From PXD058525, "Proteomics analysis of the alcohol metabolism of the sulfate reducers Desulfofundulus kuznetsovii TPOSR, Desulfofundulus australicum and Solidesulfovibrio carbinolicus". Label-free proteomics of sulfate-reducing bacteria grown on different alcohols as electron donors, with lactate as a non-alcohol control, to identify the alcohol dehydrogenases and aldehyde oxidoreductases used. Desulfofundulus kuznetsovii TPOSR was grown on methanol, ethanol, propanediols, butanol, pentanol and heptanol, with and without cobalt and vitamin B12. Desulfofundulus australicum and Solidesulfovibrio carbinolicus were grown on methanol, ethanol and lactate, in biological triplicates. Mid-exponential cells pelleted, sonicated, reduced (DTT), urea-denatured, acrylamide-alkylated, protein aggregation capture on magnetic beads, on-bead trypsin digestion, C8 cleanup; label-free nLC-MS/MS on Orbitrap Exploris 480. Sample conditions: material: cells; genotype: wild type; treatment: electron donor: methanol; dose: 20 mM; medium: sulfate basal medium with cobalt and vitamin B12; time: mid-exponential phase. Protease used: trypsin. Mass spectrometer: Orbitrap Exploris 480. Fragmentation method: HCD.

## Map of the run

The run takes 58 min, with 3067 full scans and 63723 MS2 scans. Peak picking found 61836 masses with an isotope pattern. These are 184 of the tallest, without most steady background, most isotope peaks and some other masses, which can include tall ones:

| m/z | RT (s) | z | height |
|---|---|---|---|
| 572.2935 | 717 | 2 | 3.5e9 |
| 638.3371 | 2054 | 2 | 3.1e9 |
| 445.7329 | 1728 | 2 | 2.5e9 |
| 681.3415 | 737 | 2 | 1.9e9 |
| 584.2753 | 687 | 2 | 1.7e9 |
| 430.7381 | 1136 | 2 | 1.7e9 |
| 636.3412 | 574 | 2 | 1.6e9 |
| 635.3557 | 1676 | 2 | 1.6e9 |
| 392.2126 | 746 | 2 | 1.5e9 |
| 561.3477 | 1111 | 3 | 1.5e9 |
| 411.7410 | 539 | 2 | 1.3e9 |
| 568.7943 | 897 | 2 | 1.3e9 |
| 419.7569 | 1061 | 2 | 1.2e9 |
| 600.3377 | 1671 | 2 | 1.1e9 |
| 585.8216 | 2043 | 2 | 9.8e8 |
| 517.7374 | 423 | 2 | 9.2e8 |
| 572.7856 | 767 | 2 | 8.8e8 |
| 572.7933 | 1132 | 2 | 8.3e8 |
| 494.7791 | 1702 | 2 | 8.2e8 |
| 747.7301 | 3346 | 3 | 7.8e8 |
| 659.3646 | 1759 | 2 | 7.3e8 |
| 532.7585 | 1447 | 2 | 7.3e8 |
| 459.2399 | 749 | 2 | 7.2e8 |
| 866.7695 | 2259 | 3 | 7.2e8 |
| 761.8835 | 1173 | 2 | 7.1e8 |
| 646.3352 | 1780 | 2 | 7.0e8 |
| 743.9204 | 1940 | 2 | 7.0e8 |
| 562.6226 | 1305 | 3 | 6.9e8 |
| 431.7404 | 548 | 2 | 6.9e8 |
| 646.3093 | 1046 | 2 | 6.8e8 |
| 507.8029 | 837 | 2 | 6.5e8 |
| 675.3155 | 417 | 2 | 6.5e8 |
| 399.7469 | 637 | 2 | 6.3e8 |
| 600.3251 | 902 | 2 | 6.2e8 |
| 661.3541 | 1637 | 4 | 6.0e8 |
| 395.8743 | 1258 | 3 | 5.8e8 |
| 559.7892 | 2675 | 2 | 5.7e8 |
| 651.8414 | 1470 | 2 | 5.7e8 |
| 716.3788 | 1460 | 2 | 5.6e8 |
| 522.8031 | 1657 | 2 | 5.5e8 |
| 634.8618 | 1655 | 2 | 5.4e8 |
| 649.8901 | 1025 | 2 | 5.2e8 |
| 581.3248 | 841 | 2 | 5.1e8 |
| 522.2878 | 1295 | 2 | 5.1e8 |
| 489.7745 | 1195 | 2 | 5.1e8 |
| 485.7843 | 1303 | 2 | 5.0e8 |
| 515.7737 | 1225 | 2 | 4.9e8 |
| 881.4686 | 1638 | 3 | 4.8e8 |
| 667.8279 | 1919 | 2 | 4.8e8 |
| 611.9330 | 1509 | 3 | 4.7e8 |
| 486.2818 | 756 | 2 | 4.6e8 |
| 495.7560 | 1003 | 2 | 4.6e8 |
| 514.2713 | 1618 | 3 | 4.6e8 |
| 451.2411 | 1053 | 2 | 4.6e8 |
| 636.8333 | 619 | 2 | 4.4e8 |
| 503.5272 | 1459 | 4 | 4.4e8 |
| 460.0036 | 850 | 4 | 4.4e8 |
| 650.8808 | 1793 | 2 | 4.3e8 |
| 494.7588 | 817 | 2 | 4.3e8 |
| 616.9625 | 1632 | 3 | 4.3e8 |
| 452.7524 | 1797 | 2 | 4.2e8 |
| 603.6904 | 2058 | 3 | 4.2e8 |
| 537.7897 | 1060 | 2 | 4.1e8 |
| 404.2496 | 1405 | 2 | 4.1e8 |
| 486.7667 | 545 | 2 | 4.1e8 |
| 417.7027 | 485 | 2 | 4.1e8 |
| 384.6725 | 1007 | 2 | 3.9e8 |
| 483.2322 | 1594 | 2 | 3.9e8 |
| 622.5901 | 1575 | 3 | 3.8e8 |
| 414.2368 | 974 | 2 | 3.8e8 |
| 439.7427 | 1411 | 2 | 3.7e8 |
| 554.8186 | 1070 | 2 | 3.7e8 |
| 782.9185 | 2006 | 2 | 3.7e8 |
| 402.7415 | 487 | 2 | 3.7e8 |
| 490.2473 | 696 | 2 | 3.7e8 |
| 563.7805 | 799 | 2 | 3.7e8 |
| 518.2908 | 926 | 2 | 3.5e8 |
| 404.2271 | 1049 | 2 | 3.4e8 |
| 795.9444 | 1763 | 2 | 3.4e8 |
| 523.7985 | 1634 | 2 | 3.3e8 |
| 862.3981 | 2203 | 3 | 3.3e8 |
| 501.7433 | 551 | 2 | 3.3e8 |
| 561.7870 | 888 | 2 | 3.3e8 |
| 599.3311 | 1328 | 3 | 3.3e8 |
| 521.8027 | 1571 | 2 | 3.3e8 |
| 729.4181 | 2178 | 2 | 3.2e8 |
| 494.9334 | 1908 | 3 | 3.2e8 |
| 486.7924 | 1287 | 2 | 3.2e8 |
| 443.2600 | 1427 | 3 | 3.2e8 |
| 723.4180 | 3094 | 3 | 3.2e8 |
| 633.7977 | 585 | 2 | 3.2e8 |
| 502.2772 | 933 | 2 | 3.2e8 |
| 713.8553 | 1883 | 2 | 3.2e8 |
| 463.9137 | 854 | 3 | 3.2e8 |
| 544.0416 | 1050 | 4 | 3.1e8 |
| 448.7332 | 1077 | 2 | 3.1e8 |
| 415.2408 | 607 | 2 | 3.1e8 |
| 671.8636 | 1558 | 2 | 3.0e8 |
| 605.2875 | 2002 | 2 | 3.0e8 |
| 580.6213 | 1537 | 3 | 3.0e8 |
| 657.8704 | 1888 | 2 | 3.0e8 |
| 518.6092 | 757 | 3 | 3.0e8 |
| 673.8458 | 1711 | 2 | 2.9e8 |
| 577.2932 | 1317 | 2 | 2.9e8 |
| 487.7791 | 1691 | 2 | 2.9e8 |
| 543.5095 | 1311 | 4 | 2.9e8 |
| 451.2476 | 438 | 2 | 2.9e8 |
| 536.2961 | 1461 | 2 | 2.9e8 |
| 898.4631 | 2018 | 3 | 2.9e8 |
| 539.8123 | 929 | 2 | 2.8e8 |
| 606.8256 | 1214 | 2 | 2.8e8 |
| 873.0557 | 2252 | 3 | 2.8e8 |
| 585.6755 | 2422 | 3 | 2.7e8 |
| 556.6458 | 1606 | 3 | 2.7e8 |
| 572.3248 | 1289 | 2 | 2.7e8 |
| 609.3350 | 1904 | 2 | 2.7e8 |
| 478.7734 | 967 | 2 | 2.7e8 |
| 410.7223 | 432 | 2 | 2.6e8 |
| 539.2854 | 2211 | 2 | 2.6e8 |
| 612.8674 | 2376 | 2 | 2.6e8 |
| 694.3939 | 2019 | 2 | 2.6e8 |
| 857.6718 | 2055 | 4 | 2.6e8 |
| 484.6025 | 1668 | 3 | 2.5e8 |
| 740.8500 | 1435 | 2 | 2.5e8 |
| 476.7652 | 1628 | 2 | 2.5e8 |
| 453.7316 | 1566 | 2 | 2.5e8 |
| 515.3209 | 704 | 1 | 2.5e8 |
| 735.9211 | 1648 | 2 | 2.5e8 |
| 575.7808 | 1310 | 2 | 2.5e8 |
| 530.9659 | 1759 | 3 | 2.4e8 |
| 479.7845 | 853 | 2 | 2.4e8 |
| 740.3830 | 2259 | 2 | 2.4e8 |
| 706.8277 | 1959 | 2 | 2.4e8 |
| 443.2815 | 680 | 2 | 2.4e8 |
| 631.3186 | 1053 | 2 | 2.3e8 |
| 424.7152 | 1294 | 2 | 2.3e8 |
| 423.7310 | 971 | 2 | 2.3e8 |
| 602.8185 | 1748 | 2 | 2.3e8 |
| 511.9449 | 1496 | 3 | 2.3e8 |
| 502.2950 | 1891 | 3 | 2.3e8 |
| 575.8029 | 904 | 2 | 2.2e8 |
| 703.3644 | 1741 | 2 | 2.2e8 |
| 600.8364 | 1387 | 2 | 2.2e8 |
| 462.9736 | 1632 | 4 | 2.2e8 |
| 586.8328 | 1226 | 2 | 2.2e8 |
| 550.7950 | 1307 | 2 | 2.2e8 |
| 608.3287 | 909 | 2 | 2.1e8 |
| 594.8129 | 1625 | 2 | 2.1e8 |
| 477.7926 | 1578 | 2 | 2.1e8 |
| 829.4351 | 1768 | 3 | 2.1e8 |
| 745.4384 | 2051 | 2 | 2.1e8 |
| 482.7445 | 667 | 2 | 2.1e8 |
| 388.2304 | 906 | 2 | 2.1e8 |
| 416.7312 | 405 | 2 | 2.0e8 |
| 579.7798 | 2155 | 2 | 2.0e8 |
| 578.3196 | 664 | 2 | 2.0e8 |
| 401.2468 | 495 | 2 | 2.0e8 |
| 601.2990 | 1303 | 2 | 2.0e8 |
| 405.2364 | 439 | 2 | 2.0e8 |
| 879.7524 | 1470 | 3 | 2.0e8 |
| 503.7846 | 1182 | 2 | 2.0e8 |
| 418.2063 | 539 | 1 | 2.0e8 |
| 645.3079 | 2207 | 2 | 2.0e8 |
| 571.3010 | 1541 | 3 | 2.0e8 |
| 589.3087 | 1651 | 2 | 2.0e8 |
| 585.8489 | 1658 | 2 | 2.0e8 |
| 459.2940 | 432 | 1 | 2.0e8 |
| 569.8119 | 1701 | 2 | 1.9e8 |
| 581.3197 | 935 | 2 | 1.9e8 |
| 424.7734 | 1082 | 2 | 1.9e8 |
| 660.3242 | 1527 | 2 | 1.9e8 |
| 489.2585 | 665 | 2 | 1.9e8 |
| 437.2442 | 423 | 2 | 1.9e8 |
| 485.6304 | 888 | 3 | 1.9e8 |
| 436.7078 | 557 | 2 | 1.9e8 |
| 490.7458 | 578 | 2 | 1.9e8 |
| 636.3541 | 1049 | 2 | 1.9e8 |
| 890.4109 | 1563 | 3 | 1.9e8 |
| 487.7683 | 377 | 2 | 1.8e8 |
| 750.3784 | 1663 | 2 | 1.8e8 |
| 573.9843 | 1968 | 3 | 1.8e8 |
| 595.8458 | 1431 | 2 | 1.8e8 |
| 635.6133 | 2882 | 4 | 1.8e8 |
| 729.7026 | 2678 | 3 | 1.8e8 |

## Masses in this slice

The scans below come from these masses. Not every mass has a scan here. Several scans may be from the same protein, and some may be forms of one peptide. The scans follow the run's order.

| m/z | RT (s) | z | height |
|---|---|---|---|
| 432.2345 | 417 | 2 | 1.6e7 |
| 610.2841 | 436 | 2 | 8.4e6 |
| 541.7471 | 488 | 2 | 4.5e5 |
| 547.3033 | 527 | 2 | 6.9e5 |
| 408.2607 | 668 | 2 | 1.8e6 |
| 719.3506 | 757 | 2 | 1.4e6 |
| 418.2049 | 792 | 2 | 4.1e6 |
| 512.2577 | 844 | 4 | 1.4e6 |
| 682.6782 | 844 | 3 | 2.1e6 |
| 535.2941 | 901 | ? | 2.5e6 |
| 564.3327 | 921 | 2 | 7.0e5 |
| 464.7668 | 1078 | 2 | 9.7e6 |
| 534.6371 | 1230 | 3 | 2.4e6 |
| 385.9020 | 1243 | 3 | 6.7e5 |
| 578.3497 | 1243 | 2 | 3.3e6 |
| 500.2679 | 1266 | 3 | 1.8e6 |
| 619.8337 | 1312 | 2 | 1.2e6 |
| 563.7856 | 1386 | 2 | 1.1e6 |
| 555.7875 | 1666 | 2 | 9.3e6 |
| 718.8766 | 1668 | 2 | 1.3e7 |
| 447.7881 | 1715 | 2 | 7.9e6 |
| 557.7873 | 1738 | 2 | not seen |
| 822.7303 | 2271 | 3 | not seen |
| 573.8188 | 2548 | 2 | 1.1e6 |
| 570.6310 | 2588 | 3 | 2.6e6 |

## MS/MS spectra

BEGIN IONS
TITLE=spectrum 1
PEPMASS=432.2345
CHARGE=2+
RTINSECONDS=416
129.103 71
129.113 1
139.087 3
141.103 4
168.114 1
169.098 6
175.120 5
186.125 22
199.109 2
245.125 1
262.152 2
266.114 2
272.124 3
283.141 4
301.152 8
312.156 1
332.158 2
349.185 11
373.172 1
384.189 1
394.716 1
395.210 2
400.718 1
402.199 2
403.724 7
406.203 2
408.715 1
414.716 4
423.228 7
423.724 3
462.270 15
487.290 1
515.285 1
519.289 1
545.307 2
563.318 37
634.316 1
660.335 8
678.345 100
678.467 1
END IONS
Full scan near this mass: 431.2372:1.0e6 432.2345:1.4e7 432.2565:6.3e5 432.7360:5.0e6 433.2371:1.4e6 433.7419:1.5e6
Peak labels:
- 175.120: y1 +R
- 262.152: y2 +S
- 349.185: y3 +S
- 462.270: y4 +L
- 563.318: y5 +T
- 678.345: y6 +D
- 403.724: y7++ +K
- 186.125: b2 +GK
- 301.152: b3 +D
- 402.199: b4 +T
- 515.285: b5 +L
- 245.125: y2-NH3
- 332.158: y3-NH3
- 545.307: y5-H2O
- 660.335: y6-H2O
- 394.716: y7-H2O++
- 395.210: y7-NH3++
- 168.114: b2-H2O
- 169.098: b2-NH3
- 283.141: b3-H2O
- 384.189: b4-H2O
- 487.290: a5
- 423.228: prec-H2O++
- 423.724: prec-NH3++
- 129.113: Imm-R
Match: GKDTLSSR
Chance of being right: 99%

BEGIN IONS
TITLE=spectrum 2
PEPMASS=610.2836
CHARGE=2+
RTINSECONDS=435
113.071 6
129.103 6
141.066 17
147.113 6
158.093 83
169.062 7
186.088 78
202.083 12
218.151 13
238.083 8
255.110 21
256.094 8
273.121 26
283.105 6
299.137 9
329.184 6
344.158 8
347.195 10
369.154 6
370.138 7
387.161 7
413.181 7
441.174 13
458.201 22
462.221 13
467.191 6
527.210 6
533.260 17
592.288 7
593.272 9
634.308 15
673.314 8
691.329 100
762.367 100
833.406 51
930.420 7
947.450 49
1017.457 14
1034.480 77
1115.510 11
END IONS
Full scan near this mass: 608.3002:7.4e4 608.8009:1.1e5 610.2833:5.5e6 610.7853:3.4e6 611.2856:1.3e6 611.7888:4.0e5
Peak labels:
- 147.113: y1 +K
- 218.151: y2 +A
- 347.195: y3 +E
- 462.221: y4 +D
- 533.260: y5 +A
- 634.308: y6 +T
- 691.329: y7 +G
- 762.367: y8 +A
- 833.406: y9 +A
- 947.450: y10 +N
- 1034.480: y11 +S
- 186.088: b2 +NA
- 273.121: b3 +S
- 387.161: b4 +N
- 458.201: b5 +A
- 129.103: y1-H2O
- 329.184: y3-H2O
- 673.314: y7-H2O
- 930.420: y10-NH3
- 1017.457: y11-NH3
- 169.062: b2-NH3
- 255.110: b3-H2O
- 256.094: b3-NH3
- 369.154: b4-H2O
- 370.138: b4-NH3
- 441.174: b5-NH3
- 158.093: a2
- 202.083: internal-SN
- 344.158: internal-ASNA
Match: NASNAAGTADEAK
Chance of being right: 99%

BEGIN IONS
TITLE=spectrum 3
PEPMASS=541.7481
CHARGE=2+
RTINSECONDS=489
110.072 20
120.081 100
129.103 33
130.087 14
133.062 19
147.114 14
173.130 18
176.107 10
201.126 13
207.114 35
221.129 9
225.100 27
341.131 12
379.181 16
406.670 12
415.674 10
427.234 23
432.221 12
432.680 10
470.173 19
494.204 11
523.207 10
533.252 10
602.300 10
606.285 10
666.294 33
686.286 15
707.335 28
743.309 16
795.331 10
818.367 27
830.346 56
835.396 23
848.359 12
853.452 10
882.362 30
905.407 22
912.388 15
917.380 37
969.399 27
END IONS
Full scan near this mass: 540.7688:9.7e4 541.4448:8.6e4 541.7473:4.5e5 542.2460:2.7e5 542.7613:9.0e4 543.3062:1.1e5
Peak labels:
- 379.181: y3 +GM[+15.9949]R
- 494.204: y4 +D
- 666.294: y6 +TA
- 795.331: y7 +E
- 882.362: y8 +S
- 969.399: y9 +S
- 201.126: b2 +IS
- 818.367: y8-CH4SO
- 432.680: y8-H2O++
- 905.407: y9-CH4SO
- 686.286: b7-H2O
- 743.309: b8-H2O
- 173.130: a2
Match: ISSETADGM[+15.9949]R
Chance of being right: 99%

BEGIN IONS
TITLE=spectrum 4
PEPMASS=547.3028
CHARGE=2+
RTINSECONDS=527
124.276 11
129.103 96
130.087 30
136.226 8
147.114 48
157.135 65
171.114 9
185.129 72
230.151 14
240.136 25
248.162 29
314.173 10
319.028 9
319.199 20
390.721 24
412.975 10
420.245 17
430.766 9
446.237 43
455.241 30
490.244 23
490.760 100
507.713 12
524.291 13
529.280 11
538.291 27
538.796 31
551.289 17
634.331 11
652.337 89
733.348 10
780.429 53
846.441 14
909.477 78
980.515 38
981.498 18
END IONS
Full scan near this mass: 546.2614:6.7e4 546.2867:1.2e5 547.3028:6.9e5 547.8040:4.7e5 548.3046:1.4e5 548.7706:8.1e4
Peak labels:
- 147.114: y1 +K
- 248.162: y2 +T
- 319.199: y3 +A
- 420.245: y4 +T
- 551.289: y5 +M
- 652.337: y6 +T
- 780.429: y7 +K
- 390.721: y7++
- 909.477: y8 +E
- 455.241: y8++
- 980.515: y9 +A
- 490.760: y9++
- 185.129: b2 +LA
- 314.173: b3 +E
- 846.441: b8
- 129.103: y1-H2O
- 130.087: y1-NH3
- 230.151: y2-H2O
- 634.331: y6-H2O
- 446.237: y8-H2O++
- 157.135: a2
- 538.291: prec-H2O++
- 538.796: prec-NH3++
Match: LAEKTMTATK
Chance of being right: 99%

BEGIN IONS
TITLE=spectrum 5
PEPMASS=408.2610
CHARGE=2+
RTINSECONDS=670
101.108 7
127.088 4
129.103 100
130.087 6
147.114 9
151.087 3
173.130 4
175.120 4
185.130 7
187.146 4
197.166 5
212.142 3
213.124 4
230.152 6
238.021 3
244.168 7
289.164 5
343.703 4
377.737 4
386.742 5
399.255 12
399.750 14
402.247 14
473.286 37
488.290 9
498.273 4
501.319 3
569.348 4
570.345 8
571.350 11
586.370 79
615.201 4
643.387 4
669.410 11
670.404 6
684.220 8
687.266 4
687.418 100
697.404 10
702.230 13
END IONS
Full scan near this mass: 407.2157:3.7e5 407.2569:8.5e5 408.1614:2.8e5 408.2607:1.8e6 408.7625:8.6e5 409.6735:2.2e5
Peak labels:
- 289.164: y3 +GRG
- 402.247: y4 +L
- 473.286: y5 +A
- 586.370: y6 +L
- 687.418: y7 +T
- 230.152: b2 +KT
- 569.348: y6-NH3
- 669.410: y7-H2O
- 212.142: b2-H2O
- 213.124: b2-NH3
- 101.108: a1
- 399.255: prec-H2O++
- 399.750: prec-NH3++
- 185.130: internal-LA
Match: KTLALGRG
Chance of being right: 98%

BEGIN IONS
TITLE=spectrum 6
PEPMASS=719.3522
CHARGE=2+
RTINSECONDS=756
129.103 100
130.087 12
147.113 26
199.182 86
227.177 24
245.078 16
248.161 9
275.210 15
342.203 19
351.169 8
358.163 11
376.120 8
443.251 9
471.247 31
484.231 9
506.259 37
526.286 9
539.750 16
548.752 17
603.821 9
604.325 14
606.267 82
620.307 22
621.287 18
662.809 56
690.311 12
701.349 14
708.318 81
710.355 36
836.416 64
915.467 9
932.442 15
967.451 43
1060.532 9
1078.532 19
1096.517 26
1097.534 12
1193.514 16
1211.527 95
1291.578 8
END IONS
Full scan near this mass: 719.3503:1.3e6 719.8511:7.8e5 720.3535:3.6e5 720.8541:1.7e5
Peak labels:
- 147.113: y1 +K
- 248.161: y2 +T
- 506.259: y6
- 621.287: y7 +D
- 708.318: y8 +S
- 836.416: y9 +K
- 967.451: y10 +M
- 484.231: y10++
- 548.752: y11++ +E
- 1211.527: y12 +D
- 606.267: y12++
- 662.809: y13++ +I
- 227.177: b2 +LI
- 342.203: b3 +D
- 471.247: b4 +E
- 932.442: b8
- 1291.578: b13
- 129.103: y1-H2O
- 130.087: y1-NH3
- 690.311: y8-H2O
- 539.750: y11-H2O++
- 1193.514: y12-H2O
- 199.182: a2
- 443.251: a4
- 245.078: internal-DE
- 358.163: internal-IDE
- 376.120: internal-DEM
Match: LIDEMKSDGGSGTK
Chance of being right: 99%

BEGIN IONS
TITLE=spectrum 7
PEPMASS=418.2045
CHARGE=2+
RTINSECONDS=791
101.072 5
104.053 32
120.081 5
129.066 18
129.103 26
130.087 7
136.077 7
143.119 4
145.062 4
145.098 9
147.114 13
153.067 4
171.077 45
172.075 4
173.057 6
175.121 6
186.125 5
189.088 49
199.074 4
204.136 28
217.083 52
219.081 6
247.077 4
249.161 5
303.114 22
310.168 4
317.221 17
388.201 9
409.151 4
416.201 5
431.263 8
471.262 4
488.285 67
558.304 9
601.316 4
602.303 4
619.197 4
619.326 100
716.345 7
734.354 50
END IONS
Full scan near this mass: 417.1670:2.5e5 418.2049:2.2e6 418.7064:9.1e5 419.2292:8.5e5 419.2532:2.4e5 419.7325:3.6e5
Peak labels:
- 147.114: y1 +K
- 204.136: y2 +G
- 317.221: y3 +L
- 431.263: y4 +N
- 488.285: y5 +G
- 619.326: y6 +M
- 310.168: y6++
- 734.354: y7 +D
- 217.083: b2 +TD
- 129.103: y1-H2O
- 130.087: y1-NH3
- 186.125: y2-H2O
- 471.262: y5-NH3
- 602.303: y6-NH3
- 716.345: y7-H2O
- 199.074: b2-H2O
- 189.088: a2
- 219.081: internal-DM-CO
- 247.077: internal-DM
- 303.114: internal-MGN
- 416.201: internal-MGNL
- 104.053: Imm-M
Match: TDMGNLGK
Chance of being right: 99%

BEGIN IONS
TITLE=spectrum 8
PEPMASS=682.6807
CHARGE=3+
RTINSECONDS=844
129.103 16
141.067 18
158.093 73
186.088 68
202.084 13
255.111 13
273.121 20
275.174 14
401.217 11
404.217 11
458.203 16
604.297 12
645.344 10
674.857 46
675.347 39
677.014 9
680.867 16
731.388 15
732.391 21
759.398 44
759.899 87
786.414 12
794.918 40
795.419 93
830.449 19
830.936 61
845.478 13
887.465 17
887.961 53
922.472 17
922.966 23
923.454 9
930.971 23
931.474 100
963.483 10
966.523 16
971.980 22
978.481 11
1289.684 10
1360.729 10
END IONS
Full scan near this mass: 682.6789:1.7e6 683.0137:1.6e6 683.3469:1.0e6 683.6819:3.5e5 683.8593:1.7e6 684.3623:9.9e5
Relative to scan 2, this peptide measures about 826.47 Da heavier. The peaks in common include that scan's b2, b3 and b5.
Peak labels:
- 275.174: y3 +GAK
- 404.217: y4 +E
- 604.297: y6 +AE
- 732.391: y7 +K
- 845.478: y8 +I
- 759.398: y15++
- 794.918: y16++ +A
- 887.465: y18++ +NA
- 930.971: y19++ +S
- 186.088: b2 +NA
- 273.121: b3 +S
- 458.203: b5 +NA
- 129.103: y1-H2O
- 255.111: b3-H2O
- 158.093: a2
Match: NASNAAGTADEAKIKAEEGAK
Chance of being right: 90%

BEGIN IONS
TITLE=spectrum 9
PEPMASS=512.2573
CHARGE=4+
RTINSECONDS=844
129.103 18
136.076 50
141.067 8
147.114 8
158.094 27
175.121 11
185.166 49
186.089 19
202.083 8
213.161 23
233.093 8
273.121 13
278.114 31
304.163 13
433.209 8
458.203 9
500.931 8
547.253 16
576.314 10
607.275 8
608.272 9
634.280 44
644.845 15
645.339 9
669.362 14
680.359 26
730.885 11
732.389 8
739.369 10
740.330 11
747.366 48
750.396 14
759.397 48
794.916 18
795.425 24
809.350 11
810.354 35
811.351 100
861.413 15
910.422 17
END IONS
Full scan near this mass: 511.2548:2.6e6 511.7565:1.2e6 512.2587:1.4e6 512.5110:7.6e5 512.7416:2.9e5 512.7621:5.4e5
The same neutral mass as scan 8, at another charge and at about the same time. Recurring here: that scan's b2, b3, b5, y7, y15++ and y16++.
Peak labels:
- 147.114: y1 +K
- 732.389: y7
- 644.845: y12++
- 680.359: y13++ +A
- 730.885: y14++ +T
- 759.397: y15++ +G
- 794.916: y16++ +A
- 186.089: b2 +NA
- 273.121: b3 +S
- 458.203: b5 +NA
- 129.103: y1-H2O
- 750.396: y15-H2O++
- 740.330: b9-H2O
- 158.094: a2
Match: NASNAAGTADEAKIKAEEGAK
Chance of being right: 90%

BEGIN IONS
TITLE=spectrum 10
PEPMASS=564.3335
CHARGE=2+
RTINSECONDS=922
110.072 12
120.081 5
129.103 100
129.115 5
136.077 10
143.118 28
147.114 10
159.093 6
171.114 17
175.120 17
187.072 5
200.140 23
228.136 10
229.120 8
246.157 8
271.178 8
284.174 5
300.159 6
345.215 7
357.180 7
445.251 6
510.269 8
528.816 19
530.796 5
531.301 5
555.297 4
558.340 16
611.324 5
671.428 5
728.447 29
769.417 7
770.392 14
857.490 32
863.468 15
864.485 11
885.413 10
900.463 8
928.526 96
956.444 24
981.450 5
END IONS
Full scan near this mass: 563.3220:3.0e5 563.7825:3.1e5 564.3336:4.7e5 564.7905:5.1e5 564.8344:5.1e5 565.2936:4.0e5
Peak labels:
- 175.120: y1 +R
- 246.157: y2 +A
- 445.251: y4 +QA
- 558.340: y5 +L
- 671.428: y6 +I
- 728.447: y7 +G
- 857.490: y8 +E
- 928.526: y9 +A
- 528.816: y10++ +K
- 200.140: b2 +AK
- 271.178: b3 +A
- 143.118: internal-GI-CO
- 171.114: internal-GI
- 187.072: internal-EG
- 300.159: internal-EGI
- 129.115: Imm-R
Match: AKAEGILQAAR
Chance of being right: 99%

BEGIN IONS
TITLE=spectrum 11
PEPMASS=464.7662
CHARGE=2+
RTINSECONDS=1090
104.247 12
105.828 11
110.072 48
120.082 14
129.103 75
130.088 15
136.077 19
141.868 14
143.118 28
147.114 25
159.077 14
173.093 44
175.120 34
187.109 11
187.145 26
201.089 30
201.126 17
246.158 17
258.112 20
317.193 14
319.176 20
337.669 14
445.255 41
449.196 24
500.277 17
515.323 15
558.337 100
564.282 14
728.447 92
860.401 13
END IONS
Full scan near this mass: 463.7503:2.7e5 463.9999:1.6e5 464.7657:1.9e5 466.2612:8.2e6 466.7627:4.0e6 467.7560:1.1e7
Compared with scan 10, the neutral mass is about 199.13 Da lighter. The peaks in common include scan 10's y1, y2, y4, y5 and y7.
Peak labels:
- 175.120: y1 +R
- 246.158: y2 +A
- 317.193: y3 +A
- 445.255: y4 +Q
- 558.337: y5 +L
- 728.447: y7 +GI
- 201.089: b2 +AE
- 258.112: b3 +G
- 173.093: a2
Match: AEGILQAAR
Chance of being right: 99%

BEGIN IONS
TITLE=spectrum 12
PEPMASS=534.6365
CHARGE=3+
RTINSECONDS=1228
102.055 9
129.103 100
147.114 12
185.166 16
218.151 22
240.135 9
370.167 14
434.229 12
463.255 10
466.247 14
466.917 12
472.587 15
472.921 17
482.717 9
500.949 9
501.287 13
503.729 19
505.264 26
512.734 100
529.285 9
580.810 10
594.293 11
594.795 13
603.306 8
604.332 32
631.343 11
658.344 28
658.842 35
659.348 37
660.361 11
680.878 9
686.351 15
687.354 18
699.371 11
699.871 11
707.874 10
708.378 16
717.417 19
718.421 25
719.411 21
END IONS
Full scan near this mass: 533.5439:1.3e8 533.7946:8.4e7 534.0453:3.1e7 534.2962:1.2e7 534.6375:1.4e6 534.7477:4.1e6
Peak labels:
- 580.810: y10++
- 631.343: y11++ +T
- 680.878: y12++ +V
- 102.055: Imm-E
Match: QIVTLAEKTTDQVR
Chance of being right: 60%

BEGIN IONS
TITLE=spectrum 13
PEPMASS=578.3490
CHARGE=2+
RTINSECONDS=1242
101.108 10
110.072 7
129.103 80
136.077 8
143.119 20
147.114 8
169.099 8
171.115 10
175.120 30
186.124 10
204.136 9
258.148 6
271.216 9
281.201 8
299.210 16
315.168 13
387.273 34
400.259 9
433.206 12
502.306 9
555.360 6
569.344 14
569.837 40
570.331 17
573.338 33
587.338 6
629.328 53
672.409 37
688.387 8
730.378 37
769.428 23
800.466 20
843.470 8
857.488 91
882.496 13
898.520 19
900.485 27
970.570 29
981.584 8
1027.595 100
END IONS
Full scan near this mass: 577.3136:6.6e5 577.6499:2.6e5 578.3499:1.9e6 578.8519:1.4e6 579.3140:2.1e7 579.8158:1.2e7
Peak labels:
- 175.120: y1 +R
- 387.273: y3 +IV
- 502.306: y4 +D
- 573.338: y5 +A
- 672.409: y6 +V
- 800.466: y7 +Q
- 857.488: y8 +G
- 970.570: y9 +I
- 1027.595: y10 +G
- 186.124: b2 +KG
- 299.210: b3 +I
- 769.428: b8
- 981.584: b10 +IV
- 169.099: b2-NH3
- 281.201: b3-H2O
- 101.108: a1
- 271.216: a3
- 569.344: prec-H2O++
- 569.837: prec-NH3++
- 143.119: internal-GI-CO
- 171.115: internal-GI
Match: KGIGQVADIVR
Chance of being right: 99%
Likely interfering peptide: SGLGLTPVNDGK (2+), giving y1 147.114, y2 204.136, b3 258.148, b4 315.168, y4 433.206, y6 629.328, y7 730.378, y9 900.485

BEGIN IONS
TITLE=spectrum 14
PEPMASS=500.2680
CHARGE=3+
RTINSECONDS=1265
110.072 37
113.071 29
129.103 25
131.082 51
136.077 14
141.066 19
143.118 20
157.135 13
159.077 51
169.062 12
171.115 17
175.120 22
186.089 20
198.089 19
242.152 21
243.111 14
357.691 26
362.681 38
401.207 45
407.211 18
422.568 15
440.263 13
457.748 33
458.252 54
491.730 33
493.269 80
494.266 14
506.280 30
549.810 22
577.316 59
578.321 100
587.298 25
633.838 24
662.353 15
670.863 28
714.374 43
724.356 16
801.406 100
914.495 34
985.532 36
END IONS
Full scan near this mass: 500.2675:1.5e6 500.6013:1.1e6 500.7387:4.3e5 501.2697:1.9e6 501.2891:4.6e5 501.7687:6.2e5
Peak labels:
- 175.120: y1 +R
- 407.211: y3 +MT
- 506.280: y4 +V
- 577.316: y5 +A
- 714.374: y6 +H
- 357.691: y6++
- 801.406: y7 +S
- 401.207: y7++
- 914.495: y8 +I
- 457.748: y8++
- 985.532: y9 +A
- 493.269: y9++
- 549.810: y10++ +L
- 578.321: y11++ +G
- 670.863: y13++ +GQ
- 159.077: b2 +GT
- 633.838: y12-NH3++
- 662.353: y13-NH3++
- 141.066: b2-H2O
- 198.089: b3-H2O
- 131.082: a2
- 494.266: prec-H2O+++
- 143.118: internal-GL-CO
- 171.115: internal-GL
- 186.089: internal-GQ
- 242.152: internal-GLA
- 243.111: internal-GQG
- 110.072: Imm-H
Match: GTGQGLAISHAVMTR
Chance of being right: 99%

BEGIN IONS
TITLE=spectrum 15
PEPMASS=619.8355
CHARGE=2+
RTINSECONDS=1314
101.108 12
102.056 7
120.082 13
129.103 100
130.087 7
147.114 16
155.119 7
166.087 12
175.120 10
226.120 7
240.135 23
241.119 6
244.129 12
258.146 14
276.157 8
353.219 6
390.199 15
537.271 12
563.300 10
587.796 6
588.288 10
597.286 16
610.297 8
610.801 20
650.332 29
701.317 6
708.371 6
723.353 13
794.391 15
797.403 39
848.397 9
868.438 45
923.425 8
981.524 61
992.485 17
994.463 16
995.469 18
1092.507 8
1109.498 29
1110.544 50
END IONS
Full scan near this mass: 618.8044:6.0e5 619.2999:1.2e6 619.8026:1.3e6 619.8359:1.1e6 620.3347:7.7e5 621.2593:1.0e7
Peak labels:
- 175.120: y1 +R
- 563.300: y5
- 650.332: y6 +S
- 797.403: y7 +F
- 868.438: y8 +A
- 981.524: y9 +L
- 258.146: b2 +KE
- 390.199: y7-H2O++
- 240.135: b2-H2O
- 241.119: b2-NH3
- 353.219: b3-H2O
- 101.108: a1
- 102.056: Imm-E
- 120.082: Imm-F
Match: KELAFSTGVMR
Chance of being right: 99%
Likely interfering peptide: KDAEAWFNEK (2+), giving y1 147.114, b2 244.129, y2 276.157, y4 537.271, y5 723.353, y6 794.391, b7 848.397, y7 923.425, y8 994.463, y9 1109.498

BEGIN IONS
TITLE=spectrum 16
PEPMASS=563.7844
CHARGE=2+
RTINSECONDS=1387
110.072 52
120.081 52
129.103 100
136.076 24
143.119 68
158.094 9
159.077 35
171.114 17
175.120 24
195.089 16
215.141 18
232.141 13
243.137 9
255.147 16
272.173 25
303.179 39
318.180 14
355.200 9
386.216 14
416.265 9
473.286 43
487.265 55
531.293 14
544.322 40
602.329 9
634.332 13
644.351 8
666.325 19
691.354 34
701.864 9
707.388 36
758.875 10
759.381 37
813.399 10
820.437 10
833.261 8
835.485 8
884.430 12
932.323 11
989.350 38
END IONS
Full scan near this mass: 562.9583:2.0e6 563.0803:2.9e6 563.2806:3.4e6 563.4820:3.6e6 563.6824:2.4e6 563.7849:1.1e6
Peak labels:
- 175.120: y1 +R
- 666.325: y6
- 813.399: y7 +F
- 884.430: y8 +A
- 243.137: b2 +EL
- 158.094: y1-NH3
- 602.329: y6-CH4SO
- 820.437: y8-CH4SO
- 215.141: a2
- 120.081: Imm-F
Match: ELAFSTGVM[+15.9949]R
Chance of being right: 90%

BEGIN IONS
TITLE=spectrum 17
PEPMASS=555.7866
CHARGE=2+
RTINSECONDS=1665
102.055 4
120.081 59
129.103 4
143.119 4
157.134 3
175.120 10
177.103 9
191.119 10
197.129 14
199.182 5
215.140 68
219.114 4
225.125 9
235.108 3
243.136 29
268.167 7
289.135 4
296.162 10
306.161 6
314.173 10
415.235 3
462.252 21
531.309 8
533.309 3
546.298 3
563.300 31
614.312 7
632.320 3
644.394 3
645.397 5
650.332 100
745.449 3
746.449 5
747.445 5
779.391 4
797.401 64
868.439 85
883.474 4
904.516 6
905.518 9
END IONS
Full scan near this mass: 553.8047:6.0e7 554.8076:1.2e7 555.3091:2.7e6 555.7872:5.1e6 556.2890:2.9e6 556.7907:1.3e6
Compared with scan 16, the neutral mass is about 16.00 Da lighter. The peaks in common include that scan's b2 and y1. Shifted by that mass: scan 16's y6 to 650.332, y7 to 797.401, y8 to 868.439.
Peak labels:
- 175.120: y1 +R
- 306.161: y2 +M
- 462.252: y4 +GV
- 563.300: y5 +T
- 650.332: y6 +S
- 797.401: y7 +F
- 868.439: y8 +A
- 243.136: b2 +EL
- 314.173: b3 +A
- 289.135: y2-NH3
- 632.320: y6-H2O
- 779.391: y7-H2O
- 225.125: b2-H2O
- 296.162: b3-H2O
- 102.055: a1
- 215.140: a2
- 191.119: internal-AF-CO
- 219.114: internal-AF
- 235.108: internal-FS
- 120.081: Imm-F
Match: ELAFSTGVMR
Chance of being right: 99%

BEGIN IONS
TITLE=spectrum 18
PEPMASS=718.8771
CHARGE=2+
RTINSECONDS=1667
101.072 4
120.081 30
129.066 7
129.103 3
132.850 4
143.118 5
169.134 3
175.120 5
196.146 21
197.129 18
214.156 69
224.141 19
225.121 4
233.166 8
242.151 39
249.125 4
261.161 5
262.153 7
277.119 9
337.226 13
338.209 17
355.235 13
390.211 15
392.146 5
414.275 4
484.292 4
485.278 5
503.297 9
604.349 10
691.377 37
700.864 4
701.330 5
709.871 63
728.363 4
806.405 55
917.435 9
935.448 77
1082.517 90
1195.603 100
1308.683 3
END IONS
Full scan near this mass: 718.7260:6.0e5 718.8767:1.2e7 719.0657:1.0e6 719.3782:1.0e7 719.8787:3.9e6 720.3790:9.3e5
Peak labels:
- 175.120: y1 +R
- 262.153: y2 +S
- 390.211: y3 +Q
- 503.297: y4 +I
- 604.349: y5 +T
- 691.377: y6 +S
- 806.405: y7 +D
- 935.448: y8 +E
- 1082.517: y9 +F
- 1195.603: y10 +L
- 1308.683: y11 +I
- 242.151: b2 +QI
- 355.235: b3 +L
- 224.141: b2-H2O
- 225.121: b2-NH3
- 337.226: b3-H2O
- 338.209: b3-NH3
- 484.292: b4-H2O
- 485.278: b4-NH3
- 728.363: b6-H2O
- 917.435: b8-NH3
- 101.072: a1
- 214.156: a2
- 709.871: prec-H2O++
- 233.166: internal-LF-CO
- 249.125: internal-FE-CO
- 261.161: internal-LF
- 277.119: internal-FE
- 392.146: internal-FED
- 120.081: Imm-F
Match: QILFEDSTIQSR
Chance of being right: 99%

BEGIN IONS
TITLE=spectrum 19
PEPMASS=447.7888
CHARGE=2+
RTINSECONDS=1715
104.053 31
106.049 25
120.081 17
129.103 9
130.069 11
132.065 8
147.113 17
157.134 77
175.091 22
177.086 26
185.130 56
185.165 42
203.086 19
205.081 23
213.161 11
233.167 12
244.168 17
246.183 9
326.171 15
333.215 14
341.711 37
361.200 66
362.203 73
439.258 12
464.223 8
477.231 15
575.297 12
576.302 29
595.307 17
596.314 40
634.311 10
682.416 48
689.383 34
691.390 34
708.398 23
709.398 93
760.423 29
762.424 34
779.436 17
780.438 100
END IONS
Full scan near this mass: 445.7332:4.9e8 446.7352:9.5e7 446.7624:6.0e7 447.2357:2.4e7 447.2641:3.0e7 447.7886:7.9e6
Peak labels:
- 147.113: y1 +K
- 244.168: y2 +P
- 682.416: y6
- 341.711: y6++
- 213.161: b2 +VL
- 129.103: y1-H2O
- 185.165: a2
Match: VLPLDLPK
Chance of being right: 40%

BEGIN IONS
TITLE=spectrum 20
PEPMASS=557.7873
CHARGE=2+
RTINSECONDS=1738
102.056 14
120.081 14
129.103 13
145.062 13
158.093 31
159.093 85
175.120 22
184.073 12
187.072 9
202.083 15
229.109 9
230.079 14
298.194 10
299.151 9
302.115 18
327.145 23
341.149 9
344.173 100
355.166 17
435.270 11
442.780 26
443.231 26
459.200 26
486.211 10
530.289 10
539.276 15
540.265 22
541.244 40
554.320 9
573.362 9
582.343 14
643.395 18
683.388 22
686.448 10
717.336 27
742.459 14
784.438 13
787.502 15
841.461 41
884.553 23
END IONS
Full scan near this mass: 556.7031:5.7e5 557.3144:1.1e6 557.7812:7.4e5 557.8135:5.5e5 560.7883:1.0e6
Peak labels:
- 175.120: y1 +R
- 435.270: y3 +FL
- 582.343: y4 +F
- 683.388: y5 +T
- 784.438: y6 +T
- 841.461: y7 +G
- 145.062: b2 +SG
- 158.093: y1-NH3
- 102.056: Imm-E
- 120.081: Imm-F
Match: SGEGTTFFLR
Chance of being right: 90%
Likely interfering peptide: NDPTLELLAK (2+), giving b2 230.079, y5 573.362, y6 686.448, y7 787.502, y8 884.553

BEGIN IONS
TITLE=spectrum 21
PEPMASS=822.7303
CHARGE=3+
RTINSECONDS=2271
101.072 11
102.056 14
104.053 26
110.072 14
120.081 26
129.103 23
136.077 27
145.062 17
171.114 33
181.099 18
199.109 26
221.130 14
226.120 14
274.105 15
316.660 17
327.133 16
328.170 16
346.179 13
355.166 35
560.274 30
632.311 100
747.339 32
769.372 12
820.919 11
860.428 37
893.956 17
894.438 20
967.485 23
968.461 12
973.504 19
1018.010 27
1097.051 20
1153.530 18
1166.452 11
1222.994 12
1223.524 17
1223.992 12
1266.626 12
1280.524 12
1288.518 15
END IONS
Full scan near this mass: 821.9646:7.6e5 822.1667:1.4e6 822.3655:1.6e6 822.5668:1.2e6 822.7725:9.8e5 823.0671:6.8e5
Peak labels:
- 769.372: y8
- 893.956: y16++
- 967.485: y17++ +F
- 1018.010: y18++ +T
- 1097.051: y20++ +GT
- 145.062: b2 +SG
- 274.105: b3 +E
- 101.072: Imm-Q
- 102.056: Imm-E
- 110.072: Imm-H
- 120.081: Imm-F
Match: SGEGTTFFLRFPLEDGQTQHGAA
Chance of being right: 90%

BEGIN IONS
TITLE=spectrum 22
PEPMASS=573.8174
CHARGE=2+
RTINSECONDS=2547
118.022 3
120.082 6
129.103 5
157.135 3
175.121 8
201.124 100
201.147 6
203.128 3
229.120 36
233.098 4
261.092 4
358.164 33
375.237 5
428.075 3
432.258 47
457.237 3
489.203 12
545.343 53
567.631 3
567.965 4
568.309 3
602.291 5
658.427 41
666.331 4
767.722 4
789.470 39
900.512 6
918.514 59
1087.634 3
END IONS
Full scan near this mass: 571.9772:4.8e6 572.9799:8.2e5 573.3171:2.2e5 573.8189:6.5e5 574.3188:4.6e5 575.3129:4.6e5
Peak labels:
- 175.121: y1 +R
- 375.237: y3 +SI
- 432.258: y4 +G
- 545.343: y5 +L
- 658.427: y6 +L
- 789.470: y7 +M
- 918.514: y8 +E
- 229.120: b2 +DI
- 358.164: b3 +E
- 489.203: b4 +M
- 602.291: b5 +L
- 900.512: y8-H2O
- 201.124: a2
- 233.098: internal-EM-CO
- 261.092: internal-EM
Match: DIEMLLGSIR
Chance of being right: 99%

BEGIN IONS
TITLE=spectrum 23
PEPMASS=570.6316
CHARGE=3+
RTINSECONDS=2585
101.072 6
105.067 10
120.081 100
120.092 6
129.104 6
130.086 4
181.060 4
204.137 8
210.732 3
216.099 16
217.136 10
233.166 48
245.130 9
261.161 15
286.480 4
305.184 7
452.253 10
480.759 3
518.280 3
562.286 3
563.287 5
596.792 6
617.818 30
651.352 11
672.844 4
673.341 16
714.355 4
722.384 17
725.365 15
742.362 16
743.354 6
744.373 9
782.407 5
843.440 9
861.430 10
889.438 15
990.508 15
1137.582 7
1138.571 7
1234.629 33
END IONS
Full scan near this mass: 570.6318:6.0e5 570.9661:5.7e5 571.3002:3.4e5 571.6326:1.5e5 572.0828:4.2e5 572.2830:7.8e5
Peak labels: no ion series assigned
Match: none found

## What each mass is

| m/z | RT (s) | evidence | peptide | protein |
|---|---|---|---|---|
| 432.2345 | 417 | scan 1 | GKDTLSSR | Chemotaxis protein (A0A4P6HT41) |
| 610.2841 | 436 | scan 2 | NASNAAGTADEAK | Chemotaxis protein (A0A4P6HT41) |
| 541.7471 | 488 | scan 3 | ISSETADGM[+15.9949]R | Chemotaxis protein (A0A4P6HT41) |
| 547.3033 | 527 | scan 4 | LAEKTMTATK | Chemotaxis protein (A0A4P6HT41) |
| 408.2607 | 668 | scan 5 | KTLALGRG | Chemotaxis protein (A0A4P6HT41) |
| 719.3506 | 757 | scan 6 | LIDEMKSDGGSGTK | Chemotaxis protein (A0A4P6HT41) |
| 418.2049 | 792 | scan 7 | TDMGNLGK | Chemotaxis protein (A0A4P6HT41) |
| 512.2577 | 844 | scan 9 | NASNAAGTADEAKIKAEEGAK | Chemotaxis protein (A0A4P6HT41) |
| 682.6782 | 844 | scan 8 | NASNAAGTADEAKIKAEEGAK | Chemotaxis protein (A0A4P6HT41) |
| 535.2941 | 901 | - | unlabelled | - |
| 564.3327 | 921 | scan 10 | AKAEGILQAAR | Chemotaxis protein (A0A4P6HT41) |
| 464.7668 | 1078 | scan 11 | AEGILQAAR | Chemotaxis protein (A0A4P6HT41) |
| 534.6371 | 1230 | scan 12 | QIVTLAEKTTDQVR (uncertain) | Chemotaxis protein (A0A4P6HT41), if the peptide is right |
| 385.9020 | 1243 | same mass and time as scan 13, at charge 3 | KGIGQVADIVR | histidine kinase (A0A4P6HQF5) |
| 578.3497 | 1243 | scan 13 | KGIGQVADIVR | histidine kinase (A0A4P6HQF5) |
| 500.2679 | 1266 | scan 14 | GTGQGLAISHAVMTR | histidine kinase (A0A4P6HQF5) |
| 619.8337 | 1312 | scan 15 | KELAFSTGVMR | Chemotaxis protein (A0A4P6HT41) |
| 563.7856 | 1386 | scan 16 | ELAFSTGVM[+15.9949]R | Chemotaxis protein (A0A4P6HT41) |
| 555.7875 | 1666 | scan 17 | ELAFSTGVMR | Chemotaxis protein (A0A4P6HT41) |
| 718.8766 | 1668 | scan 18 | QILFEDSTIQSR | Chemotaxis protein (A0A4P6HT41) |
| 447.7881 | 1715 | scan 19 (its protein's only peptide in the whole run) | VLPLDLPK (only a guess) | Transcriptional regulator (A0A4P6HPA8), if the peptide is right (rests on one peptide) |
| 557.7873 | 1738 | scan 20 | SGEGTTFFLR | histidine kinase (A0A4P6HQF5) |
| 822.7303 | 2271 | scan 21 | SGEGTTFFLRFPLEDGQTQHGAA | histidine kinase (A0A4P6HQF5) |
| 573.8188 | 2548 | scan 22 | DIEMLLGSIR | histidine kinase (A0A4P6HQF5) |
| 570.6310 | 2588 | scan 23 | unlabelled | - |

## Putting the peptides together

- Scans 1, 2, 3, 4, 5, 6, 7, 8, 9, 10, 11, 15, 16, 17 and 18: 13 peptides of Chemotaxis protein (C3Y92_15715, A0A4P6HT41, Solidesulfovibrio carbinolicus). These scans cover residues 351-361, 410-417, 423-434, 478-488, 542-562, 583-590, 640-649, 731-740, 759-772 and 779-786 of its 786 residues. Scan 12 may belong here too.
- Scans 13, 14, 20, 21 and 22: 5 peptides of histidine kinase (C3Y92_18385, A0A4P6HQF5, Solidesulfovibrio carbinolicus). These scans cover residues 7-16, 223-233, 362-376 and 387-409 of its 409 residues.